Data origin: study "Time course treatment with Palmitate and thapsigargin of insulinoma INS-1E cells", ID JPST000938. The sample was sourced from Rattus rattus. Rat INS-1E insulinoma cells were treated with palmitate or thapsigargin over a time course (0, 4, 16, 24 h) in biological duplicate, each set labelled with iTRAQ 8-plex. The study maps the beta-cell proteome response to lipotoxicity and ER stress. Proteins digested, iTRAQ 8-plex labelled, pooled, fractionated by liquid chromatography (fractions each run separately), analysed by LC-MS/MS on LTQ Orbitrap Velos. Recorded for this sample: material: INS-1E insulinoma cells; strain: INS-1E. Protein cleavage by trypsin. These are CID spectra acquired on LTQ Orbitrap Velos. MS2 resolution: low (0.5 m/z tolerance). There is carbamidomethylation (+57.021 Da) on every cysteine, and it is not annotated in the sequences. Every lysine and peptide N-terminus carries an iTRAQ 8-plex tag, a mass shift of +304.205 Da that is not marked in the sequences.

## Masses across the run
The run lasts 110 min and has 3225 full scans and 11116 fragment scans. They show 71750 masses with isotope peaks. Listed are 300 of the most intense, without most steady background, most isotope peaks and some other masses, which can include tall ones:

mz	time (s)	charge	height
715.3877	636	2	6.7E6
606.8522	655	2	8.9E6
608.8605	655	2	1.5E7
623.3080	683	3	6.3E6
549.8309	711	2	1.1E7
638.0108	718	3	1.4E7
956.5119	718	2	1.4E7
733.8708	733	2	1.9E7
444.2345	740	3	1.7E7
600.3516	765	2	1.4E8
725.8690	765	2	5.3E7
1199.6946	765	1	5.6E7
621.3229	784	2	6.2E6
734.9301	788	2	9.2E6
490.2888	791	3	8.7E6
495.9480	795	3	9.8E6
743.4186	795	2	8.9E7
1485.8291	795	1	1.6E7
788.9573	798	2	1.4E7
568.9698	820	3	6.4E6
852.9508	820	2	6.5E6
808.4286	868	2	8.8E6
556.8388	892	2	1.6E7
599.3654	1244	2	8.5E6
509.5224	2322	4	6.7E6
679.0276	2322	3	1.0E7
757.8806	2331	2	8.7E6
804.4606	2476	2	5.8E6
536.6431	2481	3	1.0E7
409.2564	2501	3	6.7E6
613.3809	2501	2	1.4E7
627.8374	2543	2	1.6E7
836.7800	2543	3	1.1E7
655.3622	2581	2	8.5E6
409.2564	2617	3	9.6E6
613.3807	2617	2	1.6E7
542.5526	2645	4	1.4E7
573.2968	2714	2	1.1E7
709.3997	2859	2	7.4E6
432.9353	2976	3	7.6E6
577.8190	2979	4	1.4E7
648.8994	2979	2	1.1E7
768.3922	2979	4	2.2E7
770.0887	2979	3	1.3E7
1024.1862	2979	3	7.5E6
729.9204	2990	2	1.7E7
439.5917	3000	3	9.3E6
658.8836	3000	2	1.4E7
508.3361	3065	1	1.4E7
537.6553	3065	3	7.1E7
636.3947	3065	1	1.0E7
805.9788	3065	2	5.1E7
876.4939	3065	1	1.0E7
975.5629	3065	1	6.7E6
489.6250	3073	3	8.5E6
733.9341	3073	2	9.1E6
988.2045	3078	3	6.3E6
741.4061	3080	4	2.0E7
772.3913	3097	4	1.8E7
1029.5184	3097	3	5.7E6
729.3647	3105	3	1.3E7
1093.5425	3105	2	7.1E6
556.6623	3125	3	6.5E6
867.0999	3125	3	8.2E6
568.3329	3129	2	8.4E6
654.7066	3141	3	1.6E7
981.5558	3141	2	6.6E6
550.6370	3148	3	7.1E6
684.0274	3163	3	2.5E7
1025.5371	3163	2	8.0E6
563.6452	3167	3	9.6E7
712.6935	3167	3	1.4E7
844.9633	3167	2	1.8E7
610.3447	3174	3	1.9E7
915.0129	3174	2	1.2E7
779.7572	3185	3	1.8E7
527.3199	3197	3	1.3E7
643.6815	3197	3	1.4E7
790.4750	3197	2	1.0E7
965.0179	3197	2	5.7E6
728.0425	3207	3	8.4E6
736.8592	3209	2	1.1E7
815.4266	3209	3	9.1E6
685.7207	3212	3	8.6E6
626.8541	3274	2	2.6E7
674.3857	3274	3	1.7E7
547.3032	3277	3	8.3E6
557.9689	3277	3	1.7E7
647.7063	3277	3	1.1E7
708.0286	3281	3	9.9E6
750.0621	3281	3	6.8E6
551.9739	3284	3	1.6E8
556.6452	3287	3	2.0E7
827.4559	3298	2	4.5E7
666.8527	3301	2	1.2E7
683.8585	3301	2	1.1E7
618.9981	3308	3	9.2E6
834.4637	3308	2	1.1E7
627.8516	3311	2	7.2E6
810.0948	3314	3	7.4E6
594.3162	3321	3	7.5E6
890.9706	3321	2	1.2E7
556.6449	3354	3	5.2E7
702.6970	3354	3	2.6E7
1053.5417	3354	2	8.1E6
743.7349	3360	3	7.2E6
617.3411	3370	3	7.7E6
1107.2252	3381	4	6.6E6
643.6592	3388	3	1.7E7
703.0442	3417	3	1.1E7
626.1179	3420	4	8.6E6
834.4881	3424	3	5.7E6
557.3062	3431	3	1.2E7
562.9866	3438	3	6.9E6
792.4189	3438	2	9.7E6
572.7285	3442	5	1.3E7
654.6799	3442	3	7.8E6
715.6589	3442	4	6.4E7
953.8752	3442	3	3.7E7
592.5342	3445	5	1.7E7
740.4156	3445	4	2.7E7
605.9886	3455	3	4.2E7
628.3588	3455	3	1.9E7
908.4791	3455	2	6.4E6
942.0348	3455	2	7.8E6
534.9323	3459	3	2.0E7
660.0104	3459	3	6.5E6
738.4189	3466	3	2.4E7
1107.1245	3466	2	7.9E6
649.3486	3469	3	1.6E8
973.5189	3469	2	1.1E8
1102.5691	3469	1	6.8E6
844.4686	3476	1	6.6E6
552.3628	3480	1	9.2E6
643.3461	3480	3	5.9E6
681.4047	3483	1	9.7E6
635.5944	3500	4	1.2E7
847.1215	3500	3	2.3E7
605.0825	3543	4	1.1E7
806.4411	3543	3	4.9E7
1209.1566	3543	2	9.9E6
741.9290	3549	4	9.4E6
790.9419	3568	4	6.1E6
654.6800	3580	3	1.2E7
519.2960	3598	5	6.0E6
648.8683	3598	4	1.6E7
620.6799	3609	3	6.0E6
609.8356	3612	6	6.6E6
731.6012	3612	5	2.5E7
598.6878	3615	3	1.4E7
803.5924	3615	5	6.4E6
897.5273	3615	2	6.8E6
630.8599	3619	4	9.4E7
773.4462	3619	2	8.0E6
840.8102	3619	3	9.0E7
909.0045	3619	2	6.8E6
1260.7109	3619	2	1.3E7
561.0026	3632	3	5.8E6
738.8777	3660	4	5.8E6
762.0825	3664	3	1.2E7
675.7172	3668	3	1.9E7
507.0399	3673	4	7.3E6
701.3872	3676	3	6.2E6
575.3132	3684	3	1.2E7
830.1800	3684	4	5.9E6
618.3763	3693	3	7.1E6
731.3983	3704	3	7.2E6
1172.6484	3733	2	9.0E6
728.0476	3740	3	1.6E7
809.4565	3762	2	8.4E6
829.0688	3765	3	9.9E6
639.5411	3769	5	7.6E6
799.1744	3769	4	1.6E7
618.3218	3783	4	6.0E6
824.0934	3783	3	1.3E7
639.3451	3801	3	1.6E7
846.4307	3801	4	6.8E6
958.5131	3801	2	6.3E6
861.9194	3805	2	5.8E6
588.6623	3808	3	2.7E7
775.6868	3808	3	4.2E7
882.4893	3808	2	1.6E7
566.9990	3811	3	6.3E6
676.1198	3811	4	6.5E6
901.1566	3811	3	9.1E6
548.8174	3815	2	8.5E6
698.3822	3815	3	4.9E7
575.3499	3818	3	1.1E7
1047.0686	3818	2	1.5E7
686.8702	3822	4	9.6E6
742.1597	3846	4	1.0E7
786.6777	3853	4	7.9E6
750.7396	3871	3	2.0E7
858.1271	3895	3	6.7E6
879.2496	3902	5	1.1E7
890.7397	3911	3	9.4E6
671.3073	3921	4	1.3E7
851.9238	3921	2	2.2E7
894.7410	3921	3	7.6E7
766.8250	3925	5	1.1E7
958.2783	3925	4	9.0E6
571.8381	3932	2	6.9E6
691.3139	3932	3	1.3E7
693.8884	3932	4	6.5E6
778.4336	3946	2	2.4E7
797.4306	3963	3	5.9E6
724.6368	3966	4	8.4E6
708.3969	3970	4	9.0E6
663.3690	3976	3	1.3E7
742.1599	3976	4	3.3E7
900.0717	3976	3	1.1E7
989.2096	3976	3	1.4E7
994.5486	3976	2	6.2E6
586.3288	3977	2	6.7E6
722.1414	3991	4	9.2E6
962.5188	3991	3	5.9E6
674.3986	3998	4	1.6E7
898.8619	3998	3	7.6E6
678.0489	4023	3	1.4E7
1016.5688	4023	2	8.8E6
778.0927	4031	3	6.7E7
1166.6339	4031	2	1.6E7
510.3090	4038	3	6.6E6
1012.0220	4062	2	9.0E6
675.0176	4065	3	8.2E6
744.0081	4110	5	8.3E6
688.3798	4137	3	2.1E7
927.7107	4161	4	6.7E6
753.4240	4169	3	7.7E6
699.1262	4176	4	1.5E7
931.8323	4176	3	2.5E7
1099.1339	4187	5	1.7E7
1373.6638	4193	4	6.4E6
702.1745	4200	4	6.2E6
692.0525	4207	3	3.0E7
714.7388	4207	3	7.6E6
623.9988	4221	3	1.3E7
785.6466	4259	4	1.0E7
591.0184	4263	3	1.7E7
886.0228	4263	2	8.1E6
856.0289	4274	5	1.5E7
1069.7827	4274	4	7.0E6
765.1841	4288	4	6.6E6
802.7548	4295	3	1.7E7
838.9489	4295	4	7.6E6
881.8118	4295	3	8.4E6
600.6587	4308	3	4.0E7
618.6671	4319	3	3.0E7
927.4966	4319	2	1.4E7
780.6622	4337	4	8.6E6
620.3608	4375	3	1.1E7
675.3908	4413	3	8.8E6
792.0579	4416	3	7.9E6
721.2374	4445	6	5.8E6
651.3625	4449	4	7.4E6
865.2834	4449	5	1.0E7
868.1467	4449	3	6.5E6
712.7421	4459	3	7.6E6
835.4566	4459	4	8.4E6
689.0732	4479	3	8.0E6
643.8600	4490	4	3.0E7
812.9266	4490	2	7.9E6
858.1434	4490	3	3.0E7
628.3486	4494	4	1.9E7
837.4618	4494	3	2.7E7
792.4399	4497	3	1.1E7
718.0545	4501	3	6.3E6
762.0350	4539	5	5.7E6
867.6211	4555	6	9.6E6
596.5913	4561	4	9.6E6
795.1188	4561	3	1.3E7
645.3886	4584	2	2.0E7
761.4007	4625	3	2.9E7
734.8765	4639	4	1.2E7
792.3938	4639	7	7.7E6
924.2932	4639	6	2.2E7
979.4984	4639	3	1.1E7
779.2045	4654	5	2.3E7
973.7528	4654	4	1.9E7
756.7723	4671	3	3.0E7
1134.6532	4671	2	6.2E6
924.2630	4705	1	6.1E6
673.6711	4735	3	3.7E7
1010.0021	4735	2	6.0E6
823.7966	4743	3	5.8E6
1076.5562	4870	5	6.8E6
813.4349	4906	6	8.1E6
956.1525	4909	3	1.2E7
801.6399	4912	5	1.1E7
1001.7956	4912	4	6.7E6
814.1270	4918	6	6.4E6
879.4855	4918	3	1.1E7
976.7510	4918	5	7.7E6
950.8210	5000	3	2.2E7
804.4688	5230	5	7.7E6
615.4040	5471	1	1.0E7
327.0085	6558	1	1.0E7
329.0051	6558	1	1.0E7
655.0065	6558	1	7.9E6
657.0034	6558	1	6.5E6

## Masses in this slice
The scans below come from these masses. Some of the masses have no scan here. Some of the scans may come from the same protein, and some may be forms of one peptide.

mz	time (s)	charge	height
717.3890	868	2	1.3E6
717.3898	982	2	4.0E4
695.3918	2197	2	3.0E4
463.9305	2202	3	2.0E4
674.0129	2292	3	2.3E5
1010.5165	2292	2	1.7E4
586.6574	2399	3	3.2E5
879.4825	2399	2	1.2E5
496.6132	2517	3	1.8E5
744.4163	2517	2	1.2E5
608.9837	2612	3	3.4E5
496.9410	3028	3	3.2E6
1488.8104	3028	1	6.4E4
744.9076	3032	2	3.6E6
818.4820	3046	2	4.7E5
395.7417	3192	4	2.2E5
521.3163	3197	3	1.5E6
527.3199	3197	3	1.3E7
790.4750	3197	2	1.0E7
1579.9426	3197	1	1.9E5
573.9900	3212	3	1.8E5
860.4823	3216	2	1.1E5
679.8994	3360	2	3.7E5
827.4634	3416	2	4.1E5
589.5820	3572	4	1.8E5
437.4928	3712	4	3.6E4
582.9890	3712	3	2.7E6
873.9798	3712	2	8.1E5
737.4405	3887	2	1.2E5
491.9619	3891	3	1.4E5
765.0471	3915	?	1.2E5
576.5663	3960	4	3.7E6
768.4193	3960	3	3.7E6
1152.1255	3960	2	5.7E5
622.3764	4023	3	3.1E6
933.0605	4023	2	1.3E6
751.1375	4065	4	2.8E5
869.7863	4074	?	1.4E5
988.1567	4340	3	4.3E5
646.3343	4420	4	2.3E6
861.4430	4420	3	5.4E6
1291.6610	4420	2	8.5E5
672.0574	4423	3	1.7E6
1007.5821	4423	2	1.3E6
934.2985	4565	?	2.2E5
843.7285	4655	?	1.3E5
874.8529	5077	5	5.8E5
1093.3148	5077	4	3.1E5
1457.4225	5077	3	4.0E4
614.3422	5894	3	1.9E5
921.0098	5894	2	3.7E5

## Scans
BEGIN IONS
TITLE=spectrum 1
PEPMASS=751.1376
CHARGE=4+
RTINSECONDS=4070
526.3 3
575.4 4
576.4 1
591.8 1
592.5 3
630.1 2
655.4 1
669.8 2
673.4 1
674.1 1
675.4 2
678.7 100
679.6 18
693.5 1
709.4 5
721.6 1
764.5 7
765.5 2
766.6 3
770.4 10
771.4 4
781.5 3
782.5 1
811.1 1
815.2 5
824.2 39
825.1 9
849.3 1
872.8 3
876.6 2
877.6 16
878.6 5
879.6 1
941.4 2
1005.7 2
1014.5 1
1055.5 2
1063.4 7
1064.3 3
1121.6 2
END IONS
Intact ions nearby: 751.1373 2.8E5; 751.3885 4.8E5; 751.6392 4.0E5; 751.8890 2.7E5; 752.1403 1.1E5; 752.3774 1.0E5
Peak labels: y5 575.4, y12^2+ 678.7, y19^2+ 1063.4, y21^3+ +AI 770.4, b3 +TAD 592.5, b5 +TA 764.5, b6 +I 877.6, b12^2+ 766.6, b13^2+ +D 824.2, b4-H2O 675.4, y5 isotope 576.4, b5 isotope 765.5, b6 isotope 878.6
Best hit: TADTAIPFHSADDPPRPAFDSLLSR
Reliability: near certain

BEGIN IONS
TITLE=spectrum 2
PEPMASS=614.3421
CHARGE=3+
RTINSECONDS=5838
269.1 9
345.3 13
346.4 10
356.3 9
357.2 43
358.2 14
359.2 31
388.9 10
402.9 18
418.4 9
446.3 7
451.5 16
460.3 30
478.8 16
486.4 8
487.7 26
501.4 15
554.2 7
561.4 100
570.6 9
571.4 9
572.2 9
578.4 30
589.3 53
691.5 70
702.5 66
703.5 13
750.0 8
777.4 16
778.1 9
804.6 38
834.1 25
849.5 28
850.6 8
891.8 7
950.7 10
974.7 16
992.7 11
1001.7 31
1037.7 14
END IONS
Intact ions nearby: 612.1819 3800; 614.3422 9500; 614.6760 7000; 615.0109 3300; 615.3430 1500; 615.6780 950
Peak labels: y3 +GIR 345.3, y4 +D 460.3, y5 +E 589.3, y6 +L 702.5, y7 +F 849.5, y9 +ST 1037.7, b1 +L 418.4, b2 +C 578.4, b4 +LI 804.6, b4^2+ 402.9, b5 +S 891.8, b5^2+ 446.3, b6 +T 992.7, b7^2+ +F 570.6, b11^2+ 777.4, b12^2+ +I 834.1, b7-H2O^2+ 561.4, b3 or b9^2+ 691.5, y6 isotope 703.5, y7 isotope 850.6
Best hit: LCLISTFLEDGIR
Reliability: near certain

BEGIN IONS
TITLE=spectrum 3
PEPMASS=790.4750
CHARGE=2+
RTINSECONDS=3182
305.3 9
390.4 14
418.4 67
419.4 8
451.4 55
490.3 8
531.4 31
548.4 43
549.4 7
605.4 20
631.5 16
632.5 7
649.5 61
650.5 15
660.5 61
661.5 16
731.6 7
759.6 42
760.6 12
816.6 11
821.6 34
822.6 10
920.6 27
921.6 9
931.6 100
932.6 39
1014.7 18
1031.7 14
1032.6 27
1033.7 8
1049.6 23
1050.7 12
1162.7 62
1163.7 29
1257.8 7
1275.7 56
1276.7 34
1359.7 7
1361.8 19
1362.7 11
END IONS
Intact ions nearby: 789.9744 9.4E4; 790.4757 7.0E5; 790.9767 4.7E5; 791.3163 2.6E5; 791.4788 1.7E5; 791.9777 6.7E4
Peak labels: y1 +K 451.4, y2 +P 548.4, y3 +T 649.5, y5 +GD 821.6, y6 +V 920.6, y7 +E 1049.6, y8 +I 1162.7, b1 +I 418.4, b2 +I 531.4, b3 +E 660.5, b4 +V 759.6, b5 +G 816.6, b6 +D 931.6, b7 +T 1032.6, y3-H2O 631.5, y7-H2O 1031.7, b7-H2O 1014.7, a1 390.4, a4 731.6, b1 isotope 419.4, y2 isotope 549.4, y3 isotope 650.5, b3 isotope 661.5, b4 isotope 760.6, y5 isotope 822.6, y6 isotope 921.6, b6 isotope 932.6, b7 isotope 1033.7, y7 isotope 1050.7, y8 isotope 1163.7
Best hit: IIEVGDTPK
Reliability: near certain

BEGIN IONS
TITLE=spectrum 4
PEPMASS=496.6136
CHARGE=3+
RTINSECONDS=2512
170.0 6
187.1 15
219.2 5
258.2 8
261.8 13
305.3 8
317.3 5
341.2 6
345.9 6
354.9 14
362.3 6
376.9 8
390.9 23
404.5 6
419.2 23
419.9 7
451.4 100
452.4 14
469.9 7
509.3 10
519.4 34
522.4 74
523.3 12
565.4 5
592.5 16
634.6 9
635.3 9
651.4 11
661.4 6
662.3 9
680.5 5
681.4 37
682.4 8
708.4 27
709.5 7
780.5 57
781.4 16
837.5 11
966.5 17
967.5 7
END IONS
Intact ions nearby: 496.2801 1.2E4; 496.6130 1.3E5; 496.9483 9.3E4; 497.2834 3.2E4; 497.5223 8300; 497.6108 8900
Peak labels: y1 +K 451.4, y2 +A 522.4, y2^2+ 261.8, y3 +E 651.4, y4 +G 708.4, y4^2+ 354.9, y5^2+ +V 404.5, b1 +G 362.3, b2 +F 509.3, b4 +GD 681.4, b4^2+ 341.2, b5 +V 780.5, b5^2+ 390.9, b6 +G 837.5, b6^2+ 419.2, b7 +E 966.5, b8^2+ +A 519.4, y4-H2O^2+ 345.9, y1 isotope 452.4, y2 isotope 523.3, b4 isotope 682.4, y4 isotope 709.5, b5 isotope 781.4, b7 isotope 967.5
Best hit: GFGDVGEAK
Reliability: near certain

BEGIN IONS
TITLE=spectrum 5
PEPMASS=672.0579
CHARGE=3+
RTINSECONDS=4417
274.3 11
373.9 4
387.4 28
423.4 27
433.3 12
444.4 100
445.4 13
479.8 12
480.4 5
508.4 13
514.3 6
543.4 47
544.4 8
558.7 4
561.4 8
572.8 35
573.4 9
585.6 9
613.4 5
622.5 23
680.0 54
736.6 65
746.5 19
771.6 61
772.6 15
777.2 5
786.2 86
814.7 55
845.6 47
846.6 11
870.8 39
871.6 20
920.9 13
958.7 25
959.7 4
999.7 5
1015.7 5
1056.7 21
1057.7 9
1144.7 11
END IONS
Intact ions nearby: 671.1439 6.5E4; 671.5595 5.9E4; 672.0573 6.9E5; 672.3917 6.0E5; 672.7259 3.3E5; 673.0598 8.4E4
Peak labels: y2 +VR 274.3, y3 +I 387.4, y4 +G 444.4, y5 +V 543.4, y7 +DL 771.6, y8 +V 870.8, y9 +E 999.7, y10 +G 1056.7, y11^2+ +L 585.6, b1 +Q 433.3, b2 +Q 561.4, b4 +GQ 746.5, b4^2+ 373.9, b5 +V 845.6, b5^2+ 423.4, b6 +L 958.7, b7 +G 1015.7, b7^2+ 508.4, b8 +E 1144.7, b8^2+ 572.8, b9^2+ +V 622.5, b10^2+ +D 680.0, b11^2+ +L 736.6, b12^2+ +V 786.2, b13^2+ +G 814.7, b15^2+ +IV 920.9, b9-H2O^2+ 613.4, b12-H2O^2+ 777.2, y4 isotope 445.4, y7 isotope 772.6, b5 isotope 846.6, y8 isotope 871.6, b6 isotope 959.7, y10 isotope 1057.7
Best hit: QQGQVLGEVDLVGIVR
Reliability: near certain

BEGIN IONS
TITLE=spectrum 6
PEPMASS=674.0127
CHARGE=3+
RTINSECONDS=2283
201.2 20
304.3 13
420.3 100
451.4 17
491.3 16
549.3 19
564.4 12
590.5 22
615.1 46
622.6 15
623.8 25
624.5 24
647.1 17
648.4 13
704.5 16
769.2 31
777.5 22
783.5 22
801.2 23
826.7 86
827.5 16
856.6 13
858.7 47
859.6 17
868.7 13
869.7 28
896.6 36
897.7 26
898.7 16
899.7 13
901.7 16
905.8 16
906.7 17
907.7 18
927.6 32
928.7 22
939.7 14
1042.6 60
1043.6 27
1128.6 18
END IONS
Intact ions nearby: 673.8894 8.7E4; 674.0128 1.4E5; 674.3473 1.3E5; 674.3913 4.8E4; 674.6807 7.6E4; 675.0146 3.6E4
Peak labels: y2^2+ +KR 304.3, y4 +CE 896.6, y7^2+ +SLM(ox) 622.6, y10^2+ +EVE 801.2, b1 +D 420.3, b2 +E 549.3, b3 +V 648.4, b4 +E 777.5, y2-NH3 590.5, y4 isotope 897.7
Best hit: DEVESLM(ox)CEKR
Reliability: near certain

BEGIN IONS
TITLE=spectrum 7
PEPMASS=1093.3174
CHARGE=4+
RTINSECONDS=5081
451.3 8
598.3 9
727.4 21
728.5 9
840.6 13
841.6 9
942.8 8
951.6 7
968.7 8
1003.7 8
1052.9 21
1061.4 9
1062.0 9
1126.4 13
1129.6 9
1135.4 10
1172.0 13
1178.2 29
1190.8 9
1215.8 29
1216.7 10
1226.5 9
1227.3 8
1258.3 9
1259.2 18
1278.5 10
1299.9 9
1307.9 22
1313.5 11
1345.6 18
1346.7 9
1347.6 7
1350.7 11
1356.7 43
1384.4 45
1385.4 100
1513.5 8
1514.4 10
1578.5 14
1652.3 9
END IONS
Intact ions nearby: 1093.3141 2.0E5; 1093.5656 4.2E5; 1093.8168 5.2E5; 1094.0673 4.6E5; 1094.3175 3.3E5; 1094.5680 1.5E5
Peak labels: y1 +K 451.3, y2 +M(ox) 598.3, y3 +E 727.4, y4 +I 840.6, y5 +Q 968.7, y8 +EFT 1345.6, b17^2+ 1190.8, b18^2+ +A 1226.5, b19^2+ +M(ox) 1299.9, b21^3+ +VQ 942.8, b23^2+ +SI 1513.5, y5-NH3 951.6, b16^2+ or y26^3+ 1126.4, y3 isotope 728.5, y8 isotope 1346.7
Best hit: YREQLLDRTENQISSLEAM(ox)VQSIEFTQIEM(ox)K
Reliability: very likely

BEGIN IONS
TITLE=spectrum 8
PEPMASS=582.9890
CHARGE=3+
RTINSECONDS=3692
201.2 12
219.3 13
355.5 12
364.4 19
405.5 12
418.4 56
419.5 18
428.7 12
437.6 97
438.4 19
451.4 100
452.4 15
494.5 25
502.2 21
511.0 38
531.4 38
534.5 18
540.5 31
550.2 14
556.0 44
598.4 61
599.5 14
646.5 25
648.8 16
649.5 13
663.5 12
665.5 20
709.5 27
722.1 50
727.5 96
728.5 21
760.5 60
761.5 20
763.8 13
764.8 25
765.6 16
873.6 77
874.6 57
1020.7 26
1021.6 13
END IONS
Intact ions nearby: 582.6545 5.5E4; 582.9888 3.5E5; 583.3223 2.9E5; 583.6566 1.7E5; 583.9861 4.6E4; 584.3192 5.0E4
Peak labels: y1 +K 451.4, y2 +M(ox) 598.4, y3 +E 727.5, y3^2+ 364.4, y5^2+ +LM(ox) 494.5, y8^2+ +LDN 665.5, b1 +I 418.4, b2 +L 531.4, b3 +D 646.5, b4 +N 760.5, b5 +L 873.6, b5^2+ 437.6, b6 +M(ox) 1020.7, b6^2+ 511.0, b8^2+ +EM(ox) 648.8, y3-H2O 709.5, b1 isotope 419.5, y1 isotope 452.4, y2 isotope 599.5, y3 isotope 728.5, b4 isotope 761.5, b6 isotope 1021.6
Best hit: ILDNLM(ox)EM(ox)K
Reliability: near certain

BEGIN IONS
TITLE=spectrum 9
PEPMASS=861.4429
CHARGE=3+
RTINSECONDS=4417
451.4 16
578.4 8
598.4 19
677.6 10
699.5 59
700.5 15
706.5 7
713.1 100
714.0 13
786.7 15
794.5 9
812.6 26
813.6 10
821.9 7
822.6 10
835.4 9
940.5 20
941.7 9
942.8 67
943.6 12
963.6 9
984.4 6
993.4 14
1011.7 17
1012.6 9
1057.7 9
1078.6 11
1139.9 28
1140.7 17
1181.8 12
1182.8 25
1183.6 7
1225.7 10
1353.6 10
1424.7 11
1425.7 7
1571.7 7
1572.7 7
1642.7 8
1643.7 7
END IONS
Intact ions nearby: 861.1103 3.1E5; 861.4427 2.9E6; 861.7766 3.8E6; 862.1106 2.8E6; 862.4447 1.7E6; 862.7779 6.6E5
Peak labels: y1 +K 451.4, y2 +M(ox) 598.4, y3 +T 699.5, y4 +L 812.6, y5 +Q 940.5, y6 +A 1011.7, b2 +CI 578.4, b3 +Q 706.5, b4 +E 835.4, b5 +Q 963.6, b6 +D 1078.6, b7 +F 1225.7, b8 +Q 1353.6, b8^2+ 677.6, b9 +A 1424.7, b9^2+ 713.1, b10 +F 1571.7, b10^2+ 786.7, b11 +A 1642.7, b11^2+ 821.9, b13^2+ +QL 942.8, b14^2+ +T 993.4, y4-H2O 794.5, b15-H2O^2+ 1057.7, y3 isotope 700.5, y4 isotope 813.6, y5 isotope 941.7, y6 isotope 1012.6, b9 isotope 1425.7, b10 isotope 1572.7, b11 isotope 1643.7
Best hit: CIQEQDFQAFAQLTM(ox)K
Reliability: near certain

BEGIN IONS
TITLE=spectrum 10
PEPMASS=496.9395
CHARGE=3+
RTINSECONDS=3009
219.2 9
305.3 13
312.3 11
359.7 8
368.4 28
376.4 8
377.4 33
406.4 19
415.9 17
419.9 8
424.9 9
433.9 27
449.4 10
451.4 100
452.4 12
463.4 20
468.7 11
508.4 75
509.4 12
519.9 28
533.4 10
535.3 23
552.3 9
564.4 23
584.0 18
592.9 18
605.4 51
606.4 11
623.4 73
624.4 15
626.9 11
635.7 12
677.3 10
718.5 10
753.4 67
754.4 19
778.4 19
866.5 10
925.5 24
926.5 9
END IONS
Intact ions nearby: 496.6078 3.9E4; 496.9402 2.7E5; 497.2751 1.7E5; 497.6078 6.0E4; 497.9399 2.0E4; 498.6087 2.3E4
Peak labels: y1 +K 451.4, y2 +G 508.4, y3 +D 623.4, y3^2+ 312.3, y6^2+ +ISP(ox) 468.7, b4 753.4, b4^2+ 377.4, b5 +P(ox) 866.5, b5^2+ 433.9, y3-H2O 605.4, b2-H2O 535.3, b5-H2O^2+ 424.9, b4-H2O^2+ or y4^2+ 368.4, y1 isotope 452.4, y2 isotope 509.4, y3 isotope 624.4, b4 isotope 754.4
Best hit: M(ox)TISP(ox)DGK
Reliability: very likely

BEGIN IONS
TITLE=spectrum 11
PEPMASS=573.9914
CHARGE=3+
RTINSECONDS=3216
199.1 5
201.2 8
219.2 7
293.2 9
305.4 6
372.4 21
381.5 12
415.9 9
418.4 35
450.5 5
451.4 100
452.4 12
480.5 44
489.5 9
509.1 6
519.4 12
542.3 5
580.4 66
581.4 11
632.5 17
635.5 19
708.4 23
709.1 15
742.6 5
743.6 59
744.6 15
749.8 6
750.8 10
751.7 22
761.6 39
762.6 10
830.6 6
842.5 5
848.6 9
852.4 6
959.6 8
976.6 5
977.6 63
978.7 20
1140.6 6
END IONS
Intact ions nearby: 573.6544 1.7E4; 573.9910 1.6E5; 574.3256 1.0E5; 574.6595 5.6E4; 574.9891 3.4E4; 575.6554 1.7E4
Peak labels: y1 +K 451.4, y2 +E 580.4, y3 +Y 743.6, y5 +SE 959.6, y5^2+ 480.5, b1 +I 418.4, b2 +T 519.4, b3 +L 632.5, b4 +E 761.6, b4^2+ 381.5, b5 +S 848.6, b6 +E 977.6, b6^2+ 489.5, b7 +Y 1140.6, b8^2+ +E 635.5, b5-H2O 830.6, b5-H2O^2+ 415.9, y3^2+ or b4-H2O^2+ 372.4, y1 isotope 452.4, y2 isotope 581.4, y3 isotope 744.6, b4 isotope 762.6, b6 isotope 978.7
Best hit: ITLESEYEK
Reliability: near certain

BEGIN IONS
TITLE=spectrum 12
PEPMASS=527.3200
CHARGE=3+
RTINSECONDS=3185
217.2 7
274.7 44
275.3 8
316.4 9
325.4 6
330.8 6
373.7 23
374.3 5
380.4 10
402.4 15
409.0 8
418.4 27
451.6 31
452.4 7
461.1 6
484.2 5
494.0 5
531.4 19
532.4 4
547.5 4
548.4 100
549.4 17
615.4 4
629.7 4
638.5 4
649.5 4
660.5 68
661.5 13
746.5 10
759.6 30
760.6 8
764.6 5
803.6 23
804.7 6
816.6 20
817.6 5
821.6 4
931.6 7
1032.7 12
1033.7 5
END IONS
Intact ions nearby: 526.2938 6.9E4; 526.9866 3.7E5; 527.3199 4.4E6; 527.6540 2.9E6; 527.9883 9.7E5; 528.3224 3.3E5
Same neutral mass as scan 3, in a different charge state and at about the same time. The peaks in common include scan 3's b3, b4, b5, b6, b7, y2, y3 and y5.
Peak labels: y2 +PK 548.4, y2^2+ 274.7, y3 +T 649.5, y3^2+ 325.4, y4 +D 764.6, y5 +G 821.6, y6^2+ +V 461.1, b1 +I 418.4, b2 +I 531.4, b3 +E 660.5, b4 +V 759.6, b4^2+ 380.4, b5 +G 816.6, b5^2+ 409.0, b6 +D 931.6, b7 +T 1032.7, y4-H2O 746.5, y5-H2O 803.6, y5-H2O^2+ 402.4, b2 isotope 532.4, y2 isotope 549.4, b3 isotope 661.5, b4 isotope 760.6, y5-H2O isotope 804.7, b5 isotope 817.6, b7 isotope 1033.7
Best hit: IIEVGDTPK
Reliability: near certain

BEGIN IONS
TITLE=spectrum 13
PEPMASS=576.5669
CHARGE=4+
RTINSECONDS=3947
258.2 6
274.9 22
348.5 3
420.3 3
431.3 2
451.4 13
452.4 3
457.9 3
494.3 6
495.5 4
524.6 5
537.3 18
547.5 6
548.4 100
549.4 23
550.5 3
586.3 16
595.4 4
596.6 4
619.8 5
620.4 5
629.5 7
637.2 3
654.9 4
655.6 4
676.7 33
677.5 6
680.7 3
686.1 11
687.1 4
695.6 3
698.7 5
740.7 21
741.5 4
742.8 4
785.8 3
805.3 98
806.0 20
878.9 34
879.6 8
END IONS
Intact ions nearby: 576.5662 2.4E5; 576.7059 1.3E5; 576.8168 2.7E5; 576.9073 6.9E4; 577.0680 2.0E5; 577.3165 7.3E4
Peak labels: y1 +K 451.4, y2 +P 548.4, y2^2+ 274.9, y3 +F 695.6, b8^2+ 619.8, b9^2+ +I 676.7, b10^2+ +Q 740.7, b11^2+ +E 805.3, b12^2+ +F 878.9, b7-H2O^2+ 537.3, y1 isotope 452.4, y2 isotope 549.4
Best hit: SLEEGRDFIQEFPK
Reliability: near certain

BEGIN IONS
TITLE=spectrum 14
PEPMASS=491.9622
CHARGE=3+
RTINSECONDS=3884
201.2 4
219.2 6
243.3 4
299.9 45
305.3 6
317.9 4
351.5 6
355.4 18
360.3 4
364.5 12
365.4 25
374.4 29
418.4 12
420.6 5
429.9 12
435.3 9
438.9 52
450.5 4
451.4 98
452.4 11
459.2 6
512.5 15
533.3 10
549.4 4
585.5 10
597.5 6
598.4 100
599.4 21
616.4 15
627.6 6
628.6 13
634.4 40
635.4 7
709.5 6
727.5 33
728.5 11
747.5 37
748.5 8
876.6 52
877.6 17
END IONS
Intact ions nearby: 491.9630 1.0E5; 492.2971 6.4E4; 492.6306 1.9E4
Peak labels: y1 +K 451.4, y2 +F 598.4, y2^2+ 299.9, y3 +E 727.5, y3^2+ 364.5, b1 +L 418.4, b2 +D 533.3, b3 +T 634.4, b4 +L 747.5, b4^2+ 374.4, b5 +E 876.6, b5^2+ 438.9, b6^2+ +F 512.5, y3-H2O 709.5, b3-H2O 616.4, b4-H2O^2+ 365.4, b5-H2O^2+ 429.9, y1 isotope 452.4, y2 isotope 599.4, b3 isotope 635.4, y3 isotope 728.5, b4 isotope 748.5, b5 isotope 877.6
Best hit: LDTLEFK
Reliability: near certain

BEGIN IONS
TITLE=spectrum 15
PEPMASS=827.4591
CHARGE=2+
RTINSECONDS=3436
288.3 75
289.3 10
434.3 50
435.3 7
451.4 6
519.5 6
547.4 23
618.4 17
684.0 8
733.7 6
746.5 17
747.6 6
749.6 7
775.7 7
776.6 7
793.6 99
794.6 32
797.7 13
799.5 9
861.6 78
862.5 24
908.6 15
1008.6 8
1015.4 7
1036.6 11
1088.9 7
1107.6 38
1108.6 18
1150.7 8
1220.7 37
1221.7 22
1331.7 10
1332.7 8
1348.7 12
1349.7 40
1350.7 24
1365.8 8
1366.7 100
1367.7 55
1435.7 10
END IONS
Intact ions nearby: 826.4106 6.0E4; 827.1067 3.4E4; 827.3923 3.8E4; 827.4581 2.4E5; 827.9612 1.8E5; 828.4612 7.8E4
Peak labels: y10 1220.7, b1 +E 434.3, b6 1036.6, b7 +N 1150.7, b9 +TP 1348.7, y2-H2O 288.3, b9-NH3 1331.7, a3 618.4, y8 or a6 1008.6, b1 isotope 435.3, y10 isotope 1221.7, b9-NH3 isotope 1332.7
Best hit: EVISRFNTPMR
Reliability: toss-up

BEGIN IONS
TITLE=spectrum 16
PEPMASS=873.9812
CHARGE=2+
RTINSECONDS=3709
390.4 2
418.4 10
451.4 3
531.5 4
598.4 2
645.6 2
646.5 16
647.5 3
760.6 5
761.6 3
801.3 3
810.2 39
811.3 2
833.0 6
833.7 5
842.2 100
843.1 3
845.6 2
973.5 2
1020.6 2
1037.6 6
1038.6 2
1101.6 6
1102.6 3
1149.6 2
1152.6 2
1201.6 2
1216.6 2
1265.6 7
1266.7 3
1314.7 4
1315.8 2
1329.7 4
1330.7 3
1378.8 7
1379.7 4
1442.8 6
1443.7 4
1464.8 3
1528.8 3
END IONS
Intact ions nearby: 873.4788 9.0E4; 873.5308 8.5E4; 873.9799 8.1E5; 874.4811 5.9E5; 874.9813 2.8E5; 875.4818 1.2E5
Same neutral mass as scan 8, at another charge and at about the same time. The peaks in common include scan 8's b1, b2, b3, b4, b6, y1 and y2.
Peak labels: y1 +K 451.4, y2 +M(ox) 598.4, y6 1101.6, y7 +D 1216.6, y8 +L 1329.7, b1 +I 418.4, b2 +L 531.5, b3 +D 646.5, b4 +N 760.6, b6 +LM(ox) 1020.6, b7 +E 1149.6, a1 390.4, a5 845.6, b3 isotope 647.5, b4 isotope 761.6, y6 isotope 1102.6, y8 isotope 1330.7
Best hit: ILDNLM(ox)EM(ox)K
Reliability: near certain

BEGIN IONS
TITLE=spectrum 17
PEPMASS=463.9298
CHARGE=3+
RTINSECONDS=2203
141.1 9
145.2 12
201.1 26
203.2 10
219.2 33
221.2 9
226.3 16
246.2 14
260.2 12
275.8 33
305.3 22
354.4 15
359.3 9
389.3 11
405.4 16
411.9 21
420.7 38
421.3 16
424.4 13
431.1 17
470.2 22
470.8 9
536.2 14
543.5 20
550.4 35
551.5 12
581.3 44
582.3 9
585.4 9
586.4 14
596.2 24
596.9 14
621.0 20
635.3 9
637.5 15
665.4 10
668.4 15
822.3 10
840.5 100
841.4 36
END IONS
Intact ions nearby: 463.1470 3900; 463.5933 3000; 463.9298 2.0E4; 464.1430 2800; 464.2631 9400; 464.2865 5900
Peak labels: y1^2+ +K 226.3, y2 +V 550.4, y2^2+ 275.8, y3 +D 665.4, y5^2+ +SG 405.4, b2 +FE 581.3, b3 +S 668.4, b5 +GD 840.5, b5^2+ 420.7, b4-H2O^2+ 354.4, b5-H2O^2+ 411.9, a1 424.4, b6^2+ or y6^2+ 470.2, y2 isotope 551.5, b2 isotope 582.3, b5 isotope 841.4
Best hit: FESGDVK
Reliability: near certain

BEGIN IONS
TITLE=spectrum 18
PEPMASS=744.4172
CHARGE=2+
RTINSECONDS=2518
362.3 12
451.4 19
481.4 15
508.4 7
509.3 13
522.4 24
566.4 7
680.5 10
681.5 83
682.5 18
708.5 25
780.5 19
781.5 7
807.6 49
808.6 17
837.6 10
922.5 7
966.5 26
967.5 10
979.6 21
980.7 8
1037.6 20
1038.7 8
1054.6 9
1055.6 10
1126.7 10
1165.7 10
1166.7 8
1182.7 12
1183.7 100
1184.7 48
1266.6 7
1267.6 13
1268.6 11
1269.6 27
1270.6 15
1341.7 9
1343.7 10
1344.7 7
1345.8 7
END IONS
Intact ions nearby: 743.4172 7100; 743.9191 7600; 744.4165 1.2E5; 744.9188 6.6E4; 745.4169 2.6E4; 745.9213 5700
Same neutral mass as scan 4, at another charge and at about the same time. The peaks in common include scan 4's b2, b4, b5, b6, b7, y1, y2 and y4.
Peak labels: y1 +K 451.4, y2 +A 522.4, y4 +GE 708.5, y5 +V 807.6, y6 +D 922.5, y7 +G 979.6, y8 +F 1126.7, b1 +G 362.3, b2 +F 509.3, b3 +G 566.4, b4 +D 681.5, b5 +V 780.5, b6 +G 837.6, b7 +E 966.5, b8 +A 1037.6, a2 481.4, b4 isotope 682.5, b5 isotope 781.5, y5 isotope 808.6, b7 isotope 967.5, y7 isotope 980.7, b8 isotope 1038.7
Best hit: GFGDVGEAK
Reliability: near certain

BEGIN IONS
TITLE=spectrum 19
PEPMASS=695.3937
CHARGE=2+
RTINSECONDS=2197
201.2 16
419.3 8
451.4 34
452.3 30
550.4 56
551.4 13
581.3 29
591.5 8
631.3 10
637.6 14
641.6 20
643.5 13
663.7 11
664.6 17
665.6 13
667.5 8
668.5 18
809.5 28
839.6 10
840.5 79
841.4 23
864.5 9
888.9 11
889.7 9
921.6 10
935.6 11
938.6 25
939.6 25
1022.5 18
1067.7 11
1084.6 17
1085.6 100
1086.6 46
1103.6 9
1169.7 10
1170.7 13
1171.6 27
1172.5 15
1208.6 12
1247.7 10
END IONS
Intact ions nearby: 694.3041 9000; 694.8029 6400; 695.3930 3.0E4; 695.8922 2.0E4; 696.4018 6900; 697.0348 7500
The same neutral mass as scan 17, at another charge and at about the same time. Recurring here: that scan's b2, b3, b5 and y2.
Peak labels: y1 +K 451.4, y2 +V 550.4, y5 +SGD 809.5, y6 +E 938.6, b2 +FE 581.3, b3 +S 668.5, b5 +GD 840.5, b6 +V 939.6, y6-NH3 or b6-H2O 921.6, y2 isotope 551.4, b5 isotope 841.4
Best hit: FESGDVK
Reliability: near certain

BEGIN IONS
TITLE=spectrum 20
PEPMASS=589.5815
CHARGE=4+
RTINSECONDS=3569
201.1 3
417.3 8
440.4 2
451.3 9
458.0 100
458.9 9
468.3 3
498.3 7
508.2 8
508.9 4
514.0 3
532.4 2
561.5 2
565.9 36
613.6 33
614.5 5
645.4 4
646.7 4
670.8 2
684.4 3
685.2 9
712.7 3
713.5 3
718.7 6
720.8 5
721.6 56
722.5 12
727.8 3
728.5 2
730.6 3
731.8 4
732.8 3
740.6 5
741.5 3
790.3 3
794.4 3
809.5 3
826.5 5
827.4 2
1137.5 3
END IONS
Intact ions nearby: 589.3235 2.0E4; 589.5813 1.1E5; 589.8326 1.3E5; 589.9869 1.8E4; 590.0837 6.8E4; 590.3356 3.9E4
Peak labels: y3 +IER 417.3, y4 +D 532.4, y5 +L 645.4, y7^2+ +LR 458.0, y10^2+ +PVD 613.6, y11^2+ +D 670.8, y12^2+ +D 728.5, b1 +Y 468.3, b4^2+ +KDD 565.9, b7^2+ +PVD 721.6, b12^3+ 685.2
Best hit: YKDDPVDLRLDIER
Reliability: near certain

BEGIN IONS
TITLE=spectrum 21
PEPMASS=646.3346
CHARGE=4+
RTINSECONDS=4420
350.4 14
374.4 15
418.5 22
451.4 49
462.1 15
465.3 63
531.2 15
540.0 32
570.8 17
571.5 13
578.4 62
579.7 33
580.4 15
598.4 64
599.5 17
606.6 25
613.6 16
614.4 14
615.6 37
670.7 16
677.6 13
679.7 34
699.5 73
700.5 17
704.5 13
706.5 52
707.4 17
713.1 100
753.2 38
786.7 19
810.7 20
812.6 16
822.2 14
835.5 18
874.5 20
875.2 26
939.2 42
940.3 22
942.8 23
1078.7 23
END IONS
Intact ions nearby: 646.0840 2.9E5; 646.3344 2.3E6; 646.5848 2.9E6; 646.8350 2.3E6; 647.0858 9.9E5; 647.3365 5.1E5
Same neutral mass as scan 9, in a different charge state and at about the same time. The peaks in common include scan 9's b9^2+, b10^2+, b11^2+, b13^2+, y1, y2, y3 and y4.
Peak labels: y1 +K 451.4, y2 +M(ox) 598.4, y3 +T 699.5, y3^2+ 350.4, y4 +L 812.6, y8^2+ 615.6, y9^2+ +Q 679.7, y10^2+ +F 753.2, y11^2+ +D 810.7, y12^2+ +Q 874.5, y13^2+ +E 939.2, b1 +C 465.3, b2 +I 578.4, b3 +Q 706.5, b4 +E 835.5, b4^2+ 418.5, b6 +QD 1078.7, b6^2+ 540.0, b8^2+ +FQ 677.6, b9^2+ +A 713.1, b10^2+ +F 786.7, b11^2+ +A 822.2, b13^2+ +QL 942.8, y8-H2O^2+ 606.6, y9-H2O^2+ 670.7, y2 isotope 599.5, y3 isotope 700.5, b3 isotope 707.4
Best hit: CIQEQDFQAFAQLTM(ox)K
Reliability: near certain

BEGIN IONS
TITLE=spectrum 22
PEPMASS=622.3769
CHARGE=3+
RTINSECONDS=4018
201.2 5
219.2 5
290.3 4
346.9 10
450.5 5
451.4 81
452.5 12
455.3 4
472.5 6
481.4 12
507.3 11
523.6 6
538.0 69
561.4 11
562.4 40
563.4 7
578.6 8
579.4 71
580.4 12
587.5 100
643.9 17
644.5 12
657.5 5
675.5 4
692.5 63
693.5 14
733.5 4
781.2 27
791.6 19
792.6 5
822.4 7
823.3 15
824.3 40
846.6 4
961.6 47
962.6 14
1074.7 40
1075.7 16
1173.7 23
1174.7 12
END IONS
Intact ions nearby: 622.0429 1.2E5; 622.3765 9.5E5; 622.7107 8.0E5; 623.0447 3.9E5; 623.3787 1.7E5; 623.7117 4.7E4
Peak labels: y1 +K 451.4, y2 +Q 579.4, y2^2+ 290.3, y3 +L 692.5, y3^2+ 346.9, y4 +V 791.6, b2 +TT 507.3, b4 +PE 733.5, b5 +L 846.6, b6 +D 961.6, b6^2+ 481.4, b7 +I 1074.7, b7^2+ 538.0, b8 +V 1173.7, b8^2+ 587.5, b9^2+ +L 643.9, y2-H2O 561.4, y2-NH3 562.4, y3-NH3 675.5, b6-H2O^2+ 472.5, b8-H2O^2+ 578.6, y1 isotope 452.5, y2-NH3 isotope 563.4, y2 isotope 580.4, y3 isotope 693.5, y4 isotope 792.6, b6 isotope 962.6, b7 isotope 1075.7, b8 isotope 1174.7
Best hit: TTPELDIVLQK
Reliability: near certain

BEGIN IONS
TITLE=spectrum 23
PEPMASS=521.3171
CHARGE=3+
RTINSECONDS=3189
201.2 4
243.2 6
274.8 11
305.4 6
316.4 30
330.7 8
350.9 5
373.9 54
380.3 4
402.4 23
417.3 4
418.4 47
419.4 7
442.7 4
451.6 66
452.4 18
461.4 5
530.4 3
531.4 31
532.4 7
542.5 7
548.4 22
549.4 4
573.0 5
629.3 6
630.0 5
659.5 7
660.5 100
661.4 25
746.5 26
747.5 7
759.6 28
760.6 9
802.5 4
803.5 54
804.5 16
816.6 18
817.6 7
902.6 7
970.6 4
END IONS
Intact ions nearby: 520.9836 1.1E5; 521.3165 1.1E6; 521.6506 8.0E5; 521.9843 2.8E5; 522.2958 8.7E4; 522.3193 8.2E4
Relative to scan 3, this peptide measures about 18.01 Da lighter. Recurring here: that scan's b1, b2, b3, b4, b5 and y2. Moved by the same mass: scan 3's y5 to 803.5, y6 to 902.6.
Peak labels: y2 +PK 548.4, y2^2+ 274.8, y3^2+ +T(-h2o) 316.4, y4 +D 746.5, y4^2+ 373.9, y5 +G 803.5, y5^2+ 402.4, y6 +V 902.6, y8^2+ +IE 573.0, b1 +I 418.4, b2 +I 531.4, b3 +E 660.5, b4 +V 759.6, b4^2+ 380.3, b5 +G 816.6, y2-H2O 530.4, y6^2+ or y1 451.6, b1 isotope 419.4, b2 isotope 532.4, y2 isotope 549.4, b3 isotope 661.4, y4 isotope 747.5, b4 isotope 760.6, y5 isotope 804.5, b5 isotope 817.6
Best hit: IIEVGDT(-h2o)PK
Reliability: likely
Alternatives: IIEVGD(-h2o)TPK, long shot
The site of the modification is ambiguous.

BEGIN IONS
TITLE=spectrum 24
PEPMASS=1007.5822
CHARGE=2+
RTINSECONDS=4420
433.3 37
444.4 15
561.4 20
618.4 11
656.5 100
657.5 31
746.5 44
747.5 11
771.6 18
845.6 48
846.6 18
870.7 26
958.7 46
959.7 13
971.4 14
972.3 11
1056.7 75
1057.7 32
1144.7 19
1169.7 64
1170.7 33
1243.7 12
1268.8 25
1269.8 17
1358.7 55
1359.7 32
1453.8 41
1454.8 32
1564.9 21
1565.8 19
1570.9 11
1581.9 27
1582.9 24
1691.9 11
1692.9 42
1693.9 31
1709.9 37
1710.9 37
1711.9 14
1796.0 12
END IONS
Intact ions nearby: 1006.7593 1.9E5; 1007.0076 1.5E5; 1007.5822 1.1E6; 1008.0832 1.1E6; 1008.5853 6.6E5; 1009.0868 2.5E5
Same neutral mass as scan 5, in a different charge state and at about the same time. Shared peaks include scan 5's b4, b5, b6, b8, y4, y7, y8 and y10.
Peak labels: y4 444.4, y6 +LV 656.5, y7 +D 771.6, y8 +V 870.7, y10 +GE 1056.7, y11 +L 1169.7, y12 +V 1268.8, y14 +GQ 1453.8, y15 +Q 1581.9, b1 +Q 433.3, b2 +Q 561.4, b3 +G 618.4, b4 +Q 746.5, b5 +V 845.6, b6 +L 958.7, b8 +GE 1144.7, b9 +V 1243.7, b10 +D 1358.7, b12 +LV 1570.9, y15-NH3 1564.9, y6 isotope 657.5, b4 isotope 747.5, b5 isotope 846.6, b6 isotope 959.7, y10 isotope 1057.7, y11 isotope 1170.7, y12 isotope 1269.8, b10 isotope 1359.7, y14 isotope 1454.8, y15-NH3 isotope 1565.8, y15 isotope 1582.9
Best hit: QQGQVLGEVDLVGIVR
Reliability: near certain

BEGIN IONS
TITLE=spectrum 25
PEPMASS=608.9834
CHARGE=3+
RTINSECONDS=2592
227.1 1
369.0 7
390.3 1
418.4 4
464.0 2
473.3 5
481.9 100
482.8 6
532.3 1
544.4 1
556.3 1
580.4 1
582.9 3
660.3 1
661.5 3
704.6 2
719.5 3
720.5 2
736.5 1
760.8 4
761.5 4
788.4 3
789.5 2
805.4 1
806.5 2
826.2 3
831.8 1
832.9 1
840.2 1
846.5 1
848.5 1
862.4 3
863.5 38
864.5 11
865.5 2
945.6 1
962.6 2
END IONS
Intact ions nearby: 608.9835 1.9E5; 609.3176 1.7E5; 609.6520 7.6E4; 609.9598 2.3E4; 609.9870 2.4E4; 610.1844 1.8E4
Peak labels: y5^2+ 369.0, y7 +PE 962.6, y7^2+ 481.9, y9^2+ +SD 582.9, y11^2+ +NE 704.6, b1 +I 418.4, b3 +NE 661.5, b5 +SD 863.5, b10^2+ 761.5, b11^2+ +E 826.2, y5-NH3 719.5, y5-NH3 isotope 720.5, b5 isotope 864.5
Best hit: INESDPEYLRER
Reliability: near certain

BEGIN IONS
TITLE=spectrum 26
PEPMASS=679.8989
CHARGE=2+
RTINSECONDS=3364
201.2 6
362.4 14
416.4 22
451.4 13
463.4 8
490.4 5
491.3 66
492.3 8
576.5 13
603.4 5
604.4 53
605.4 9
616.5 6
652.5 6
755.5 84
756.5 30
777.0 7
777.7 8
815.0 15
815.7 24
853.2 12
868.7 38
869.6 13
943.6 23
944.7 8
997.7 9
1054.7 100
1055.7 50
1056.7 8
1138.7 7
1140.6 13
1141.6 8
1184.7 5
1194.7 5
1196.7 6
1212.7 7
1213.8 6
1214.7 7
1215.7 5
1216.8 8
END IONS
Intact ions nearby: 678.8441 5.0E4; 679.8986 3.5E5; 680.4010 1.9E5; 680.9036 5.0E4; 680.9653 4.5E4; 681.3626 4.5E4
Peak labels: y3 +LQR 416.4, y6 +PLE 755.5, y7 +I 868.7, y8 +E 997.7, b1 +G 362.4, b2 +E 491.3, b3 +I 604.4, b6 +PLE 943.6, b7 +L 1056.7, b8 +Q 1184.7, y8-H2O^2+ 490.4, a2 463.4, a3 576.5, b2 isotope 492.3, b3 isotope 605.4, y6 isotope 756.5, y7 isotope 869.6, b6 isotope 944.7
Best hit: GEIPLELQR
Reliability: near certain

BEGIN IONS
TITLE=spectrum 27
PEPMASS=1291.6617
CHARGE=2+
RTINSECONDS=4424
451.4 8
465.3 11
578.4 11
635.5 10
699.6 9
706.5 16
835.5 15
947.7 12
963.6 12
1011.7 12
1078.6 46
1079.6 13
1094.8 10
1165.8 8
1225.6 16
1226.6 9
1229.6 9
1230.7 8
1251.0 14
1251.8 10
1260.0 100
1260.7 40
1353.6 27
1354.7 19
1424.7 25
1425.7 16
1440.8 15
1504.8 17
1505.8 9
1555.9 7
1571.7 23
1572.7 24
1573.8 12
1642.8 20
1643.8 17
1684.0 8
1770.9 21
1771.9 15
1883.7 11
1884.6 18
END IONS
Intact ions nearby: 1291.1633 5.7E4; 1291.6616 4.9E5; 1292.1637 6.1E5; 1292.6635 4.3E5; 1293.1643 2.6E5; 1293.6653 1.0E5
Same neutral mass as scan 21, in a different charge state and at about the same time. The peaks in common include scan 21's b1, b2, b3, b4, b6, y1 and y3.
Peak labels: y1 +K 451.4, y3 +TM(ox) 699.6, y6 +AQL 1011.7, y8 +AF 1229.6, y10 +FQ 1504.8, b1 +C 465.3, b2 +I 578.4, b3 +Q 706.5, b4 +E 835.5, b5 +Q 963.6, b6 +D 1078.6, b7 +F 1225.6, b8 +Q 1353.6, b9 +A 1424.7, b10 +F 1571.7, b11 +A 1642.8, b12 +Q 1770.9, b6 isotope 1079.6, b7 isotope 1226.6, y8 isotope 1230.7, b8 isotope 1354.7, b9 isotope 1425.7, y10 isotope 1505.8, b10 isotope 1572.7, b11 isotope 1643.8, b12 isotope 1771.9
Best hit: CIQEQDFQAFAQLTM(ox)K
Reliability: near certain

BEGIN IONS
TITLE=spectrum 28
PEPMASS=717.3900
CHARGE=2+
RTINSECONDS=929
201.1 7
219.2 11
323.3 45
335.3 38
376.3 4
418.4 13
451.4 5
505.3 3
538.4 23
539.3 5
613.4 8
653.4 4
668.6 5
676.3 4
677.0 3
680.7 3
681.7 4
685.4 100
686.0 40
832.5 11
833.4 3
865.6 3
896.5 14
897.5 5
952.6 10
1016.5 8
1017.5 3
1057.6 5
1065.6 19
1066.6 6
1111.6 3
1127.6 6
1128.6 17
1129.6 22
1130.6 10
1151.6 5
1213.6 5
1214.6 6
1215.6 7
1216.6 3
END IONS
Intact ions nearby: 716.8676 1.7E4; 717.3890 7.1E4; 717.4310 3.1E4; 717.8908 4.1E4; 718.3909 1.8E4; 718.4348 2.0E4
Peak labels: y1 +K 451.4, y2 +S 538.4, y3 +D 653.4, y6 +SM(ox)E 1016.5, b1 +L 418.4, b2 +S 505.3, b5 +M(ox)ED 896.5, y2 isotope 539.3, b5 isotope 897.5, y6 isotope 1017.5
Best hit: LSM(ox)EDSK
Reliability: likely
Alternatives: ISDEM(ox)SK, long shot
More than one sequence is compatible with the scan.

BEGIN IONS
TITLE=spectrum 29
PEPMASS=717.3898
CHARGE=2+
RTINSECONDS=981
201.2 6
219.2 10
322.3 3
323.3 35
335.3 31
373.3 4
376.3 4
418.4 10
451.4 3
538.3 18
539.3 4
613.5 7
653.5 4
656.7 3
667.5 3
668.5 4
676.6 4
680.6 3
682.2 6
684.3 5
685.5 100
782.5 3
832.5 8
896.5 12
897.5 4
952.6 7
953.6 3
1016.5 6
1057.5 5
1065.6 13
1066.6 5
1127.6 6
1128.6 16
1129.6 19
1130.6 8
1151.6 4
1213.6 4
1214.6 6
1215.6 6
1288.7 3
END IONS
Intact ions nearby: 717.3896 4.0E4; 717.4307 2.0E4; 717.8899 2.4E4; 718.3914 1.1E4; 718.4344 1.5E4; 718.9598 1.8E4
Peak labels: y1 +K 451.4, y2 +S 538.3, y3 +D 653.5, y4 +E 782.5, y6 +SM(ox) 1016.5, b1 +L 418.4, b5 896.5, y2 isotope 539.3, b5 isotope 897.5
Best hit: LSM(ox)EDSK
Reliability: toss-up
Alternatives: AEEDFSK, long shot
More than one sequence is compatible with the scan.

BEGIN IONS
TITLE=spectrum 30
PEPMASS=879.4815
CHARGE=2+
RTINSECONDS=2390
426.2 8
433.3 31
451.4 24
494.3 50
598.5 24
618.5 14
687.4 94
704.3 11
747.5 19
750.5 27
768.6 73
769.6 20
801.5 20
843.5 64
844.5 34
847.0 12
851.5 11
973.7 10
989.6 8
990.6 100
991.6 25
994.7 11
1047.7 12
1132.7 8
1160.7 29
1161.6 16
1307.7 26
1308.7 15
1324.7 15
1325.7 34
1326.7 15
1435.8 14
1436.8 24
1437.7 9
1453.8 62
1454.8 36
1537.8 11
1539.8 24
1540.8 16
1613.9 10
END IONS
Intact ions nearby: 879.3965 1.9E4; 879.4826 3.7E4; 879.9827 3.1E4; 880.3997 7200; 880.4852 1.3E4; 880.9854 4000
Peak labels: y1 +K 451.4, y2 +F 598.5, y4 +GI 768.6, y9 1325.7, b1 +Q 433.3, b3 +GQ 618.5, b4 +E 747.5, b6 +QD 990.6, b7 +G 1047.7, b8 +I 1160.7, b9 +F 1307.7, y4-H2O 750.5, y6-NH3 994.7, y4 isotope 769.6, b6 isotope 991.6, b8 isotope 1161.6, y9 isotope 1326.7
Best hit: QGQEQDGIFK
Reliability: near certain

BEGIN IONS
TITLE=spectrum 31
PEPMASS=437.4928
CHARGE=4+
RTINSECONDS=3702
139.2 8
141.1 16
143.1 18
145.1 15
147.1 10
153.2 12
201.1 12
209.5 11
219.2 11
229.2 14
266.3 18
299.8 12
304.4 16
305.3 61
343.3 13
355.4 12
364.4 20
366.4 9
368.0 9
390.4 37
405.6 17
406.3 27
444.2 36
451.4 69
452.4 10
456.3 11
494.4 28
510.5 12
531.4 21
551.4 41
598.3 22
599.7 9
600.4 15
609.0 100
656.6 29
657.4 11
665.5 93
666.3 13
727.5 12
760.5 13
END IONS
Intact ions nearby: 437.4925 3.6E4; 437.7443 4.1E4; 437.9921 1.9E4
The same neutral mass as scan 8, in a different charge state and at about the same time. Shared peaks include that scan's b2, b4, y1, y2, y3, y3^2+, y5^2+ and y8^2+.
Peak labels: y1 +K 451.4, y2 +M(ox) 598.3, y2^2+ 299.8, y3 +E 727.5, y3^2+ 364.4, y5^2+ +LM(ox) 494.4, y6^2+ +N 551.4, y7^2+ +D 609.0, y8^2+ +L 665.5, b2 +IL 531.4, b4 +DN 760.5, a1 390.4, y1 isotope 452.4
Best hit: ILDNLM(ox)EM(ox)K
Reliability: near certain

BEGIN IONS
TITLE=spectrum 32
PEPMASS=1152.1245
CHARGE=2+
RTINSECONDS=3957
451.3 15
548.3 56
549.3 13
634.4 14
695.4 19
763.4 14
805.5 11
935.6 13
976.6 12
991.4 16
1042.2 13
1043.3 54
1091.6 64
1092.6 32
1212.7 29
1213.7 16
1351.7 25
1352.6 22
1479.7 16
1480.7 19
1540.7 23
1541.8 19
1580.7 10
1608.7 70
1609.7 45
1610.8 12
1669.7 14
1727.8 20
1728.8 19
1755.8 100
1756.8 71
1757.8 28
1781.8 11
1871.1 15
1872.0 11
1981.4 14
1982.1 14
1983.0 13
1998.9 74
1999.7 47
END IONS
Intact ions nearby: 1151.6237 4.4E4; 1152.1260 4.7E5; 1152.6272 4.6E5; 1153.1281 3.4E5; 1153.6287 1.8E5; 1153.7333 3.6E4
Same neutral mass as scan 13, in a different charge state and at about the same time. Recurring here: scan 13's y1, y2 and y3.
Peak labels: y1 +K 451.3, y2 +P 548.3, y3 +F 695.4, y7 1212.7, y10 +GRD 1540.7, y11 +E 1669.7, b3 +SLE 634.4, b4 +E 763.4, b6 +GR 976.6, b7 +D 1091.6, b9 +FI 1351.7, b10 +Q 1479.7, b11 +E 1608.7, b12 +F 1755.8, y12-NH3 1781.8, a12 1727.8, y2 isotope 549.3, b7 isotope 1092.6, y7 isotope 1213.7, b9 isotope 1352.6, y10 isotope 1541.8, b11 isotope 1609.7, b12 isotope 1756.8
Best hit: SLEEGRDFIQEFPK
Reliability: near certain

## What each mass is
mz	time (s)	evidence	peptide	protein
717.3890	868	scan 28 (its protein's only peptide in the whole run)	LSM(ox)EDSK (uncertain)	Rprd1b, if the peptide is right (rests on one peptide)
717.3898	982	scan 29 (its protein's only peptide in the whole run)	LSM(ox)EDSK (uncertain)	Rprd1b, if the peptide is right (rests on one peptide)
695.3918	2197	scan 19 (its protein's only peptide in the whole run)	FESGDVK	Commd4 (rests on one peptide)
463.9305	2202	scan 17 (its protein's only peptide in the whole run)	FESGDVK	Commd4 (rests on one peptide)
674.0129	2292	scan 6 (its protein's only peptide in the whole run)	DEVESLM(ox)CEKR	Pkn1 (rests on one peptide)
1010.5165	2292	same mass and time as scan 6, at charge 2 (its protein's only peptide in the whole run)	DEVESLM(ox)CEKR	Pkn1 (rests on one peptide)
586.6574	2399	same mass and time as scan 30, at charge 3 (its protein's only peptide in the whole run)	QGQEQDGIFK	Nbas (rests on one peptide)
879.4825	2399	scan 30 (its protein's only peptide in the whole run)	QGQEQDGIFK	Nbas (rests on one peptide)
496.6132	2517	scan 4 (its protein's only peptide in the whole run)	GFGDVGEAK	Ubap2l (rests on one peptide)
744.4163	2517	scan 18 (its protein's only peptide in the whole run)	GFGDVGEAK	Ubap2l (rests on one peptide)
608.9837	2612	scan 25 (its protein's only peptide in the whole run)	INESDPEYLRER	Add3 (rests on one peptide)
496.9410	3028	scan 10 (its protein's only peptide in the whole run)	M(ox)TISP(ox)DGK	Ceacam18 (rests on one peptide)
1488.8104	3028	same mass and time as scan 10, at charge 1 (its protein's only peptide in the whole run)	M(ox)TISP(ox)DGK	Ceacam18 (rests on one peptide)
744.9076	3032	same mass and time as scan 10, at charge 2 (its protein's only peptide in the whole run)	M(ox)TISP(ox)DGK	Ceacam18 (rests on one peptide)
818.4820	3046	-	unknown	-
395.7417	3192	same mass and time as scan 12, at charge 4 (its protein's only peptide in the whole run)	IIEVGDTPK	Sec61a1 (rests on one peptide)
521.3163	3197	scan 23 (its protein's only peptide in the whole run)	IIEVGDT(-h2o)PK (site uncertain)	Sec61a1 (rests on one peptide)
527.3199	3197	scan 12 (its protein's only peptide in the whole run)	IIEVGDTPK	Sec61a1 (rests on one peptide)
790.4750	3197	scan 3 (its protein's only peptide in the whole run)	IIEVGDTPK	Sec61a1 (rests on one peptide)
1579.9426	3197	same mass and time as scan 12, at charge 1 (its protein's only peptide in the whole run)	IIEVGDTPK	Sec61a1 (rests on one peptide)
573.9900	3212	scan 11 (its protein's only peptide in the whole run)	ITLESEYEK	Cox16 (rests on one peptide)
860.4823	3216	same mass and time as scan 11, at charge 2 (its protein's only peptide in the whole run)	ITLESEYEK	Cox16 (rests on one peptide)
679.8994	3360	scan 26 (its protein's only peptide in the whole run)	GEIPLELQR	Ubxn2b (rests on one peptide)
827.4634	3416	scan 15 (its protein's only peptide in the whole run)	EVISRFNTPMR (uncertain)	Man2b1, if the peptide is right (rests on one peptide)
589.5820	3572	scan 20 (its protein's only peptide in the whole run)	YKDDPVDLRLDIER	Thrap3 (rests on one peptide)
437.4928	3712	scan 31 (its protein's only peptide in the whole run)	ILDNLM(ox)EM(ox)K	Scfd1 (rests on one peptide)
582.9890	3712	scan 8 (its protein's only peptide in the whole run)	ILDNLM(ox)EM(ox)K	Scfd1 (rests on one peptide)
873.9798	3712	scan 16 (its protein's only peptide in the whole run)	ILDNLM(ox)EM(ox)K	Scfd1 (rests on one peptide)
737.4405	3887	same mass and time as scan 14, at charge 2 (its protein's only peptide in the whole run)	LDTLEFK	Rsbn1l (rests on one peptide)
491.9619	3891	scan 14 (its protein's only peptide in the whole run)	LDTLEFK	Rsbn1l (rests on one peptide)
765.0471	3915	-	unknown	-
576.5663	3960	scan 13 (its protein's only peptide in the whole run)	SLEEGRDFIQEFPK	Nubp2 (rests on one peptide)
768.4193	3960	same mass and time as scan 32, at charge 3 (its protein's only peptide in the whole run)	SLEEGRDFIQEFPK	Nubp2 (rests on one peptide)
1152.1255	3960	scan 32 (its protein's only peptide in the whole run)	SLEEGRDFIQEFPK	Nubp2 (rests on one peptide)
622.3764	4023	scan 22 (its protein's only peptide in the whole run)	TTPELDIVLQK	Elp1 (rests on one peptide)
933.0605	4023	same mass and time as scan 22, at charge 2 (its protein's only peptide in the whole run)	TTPELDIVLQK	Elp1 (rests on one peptide)
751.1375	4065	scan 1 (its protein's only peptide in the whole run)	TADTAIPFHSADDPPRPAFDSLLSR	Tada2a (rests on one peptide)
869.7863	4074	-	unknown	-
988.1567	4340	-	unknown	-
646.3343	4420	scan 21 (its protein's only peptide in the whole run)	CIQEQDFQAFAQLTM(ox)K	Mvd (rests on one peptide)
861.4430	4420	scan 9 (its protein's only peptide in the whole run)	CIQEQDFQAFAQLTM(ox)K	Mvd (rests on one peptide)
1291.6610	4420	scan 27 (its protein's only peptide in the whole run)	CIQEQDFQAFAQLTM(ox)K	Mvd (rests on one peptide)
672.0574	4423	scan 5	QQGQVLGEVDLVGIVR	Surf4
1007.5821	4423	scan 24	QQGQVLGEVDLVGIVR	Surf4
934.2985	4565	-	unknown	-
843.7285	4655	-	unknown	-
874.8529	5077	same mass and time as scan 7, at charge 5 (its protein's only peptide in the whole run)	YREQLLDRTENQISSLEAM(ox)VQSIEFTQIEM(ox)K	Chmp6 (rests on one peptide)
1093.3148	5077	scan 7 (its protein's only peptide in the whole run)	YREQLLDRTENQISSLEAM(ox)VQSIEFTQIEM(ox)K	Chmp6 (rests on one peptide)
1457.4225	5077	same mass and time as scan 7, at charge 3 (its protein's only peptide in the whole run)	YREQLLDRTENQISSLEAM(ox)VQSIEFTQIEM(ox)K	Chmp6 (rests on one peptide)
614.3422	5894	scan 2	LCLISTFLEDGIR	Surf4
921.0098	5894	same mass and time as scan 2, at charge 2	LCLISTFLEDGIR	Surf4

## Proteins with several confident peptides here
- Scans 2, 5 and 24: 2 peptides of Surfeit locus protein 1 (Surf4, A0A8L2UMZ7, Rattus norvegicus). These scans cover residues 34-46 and 629-644 of its 741 residues.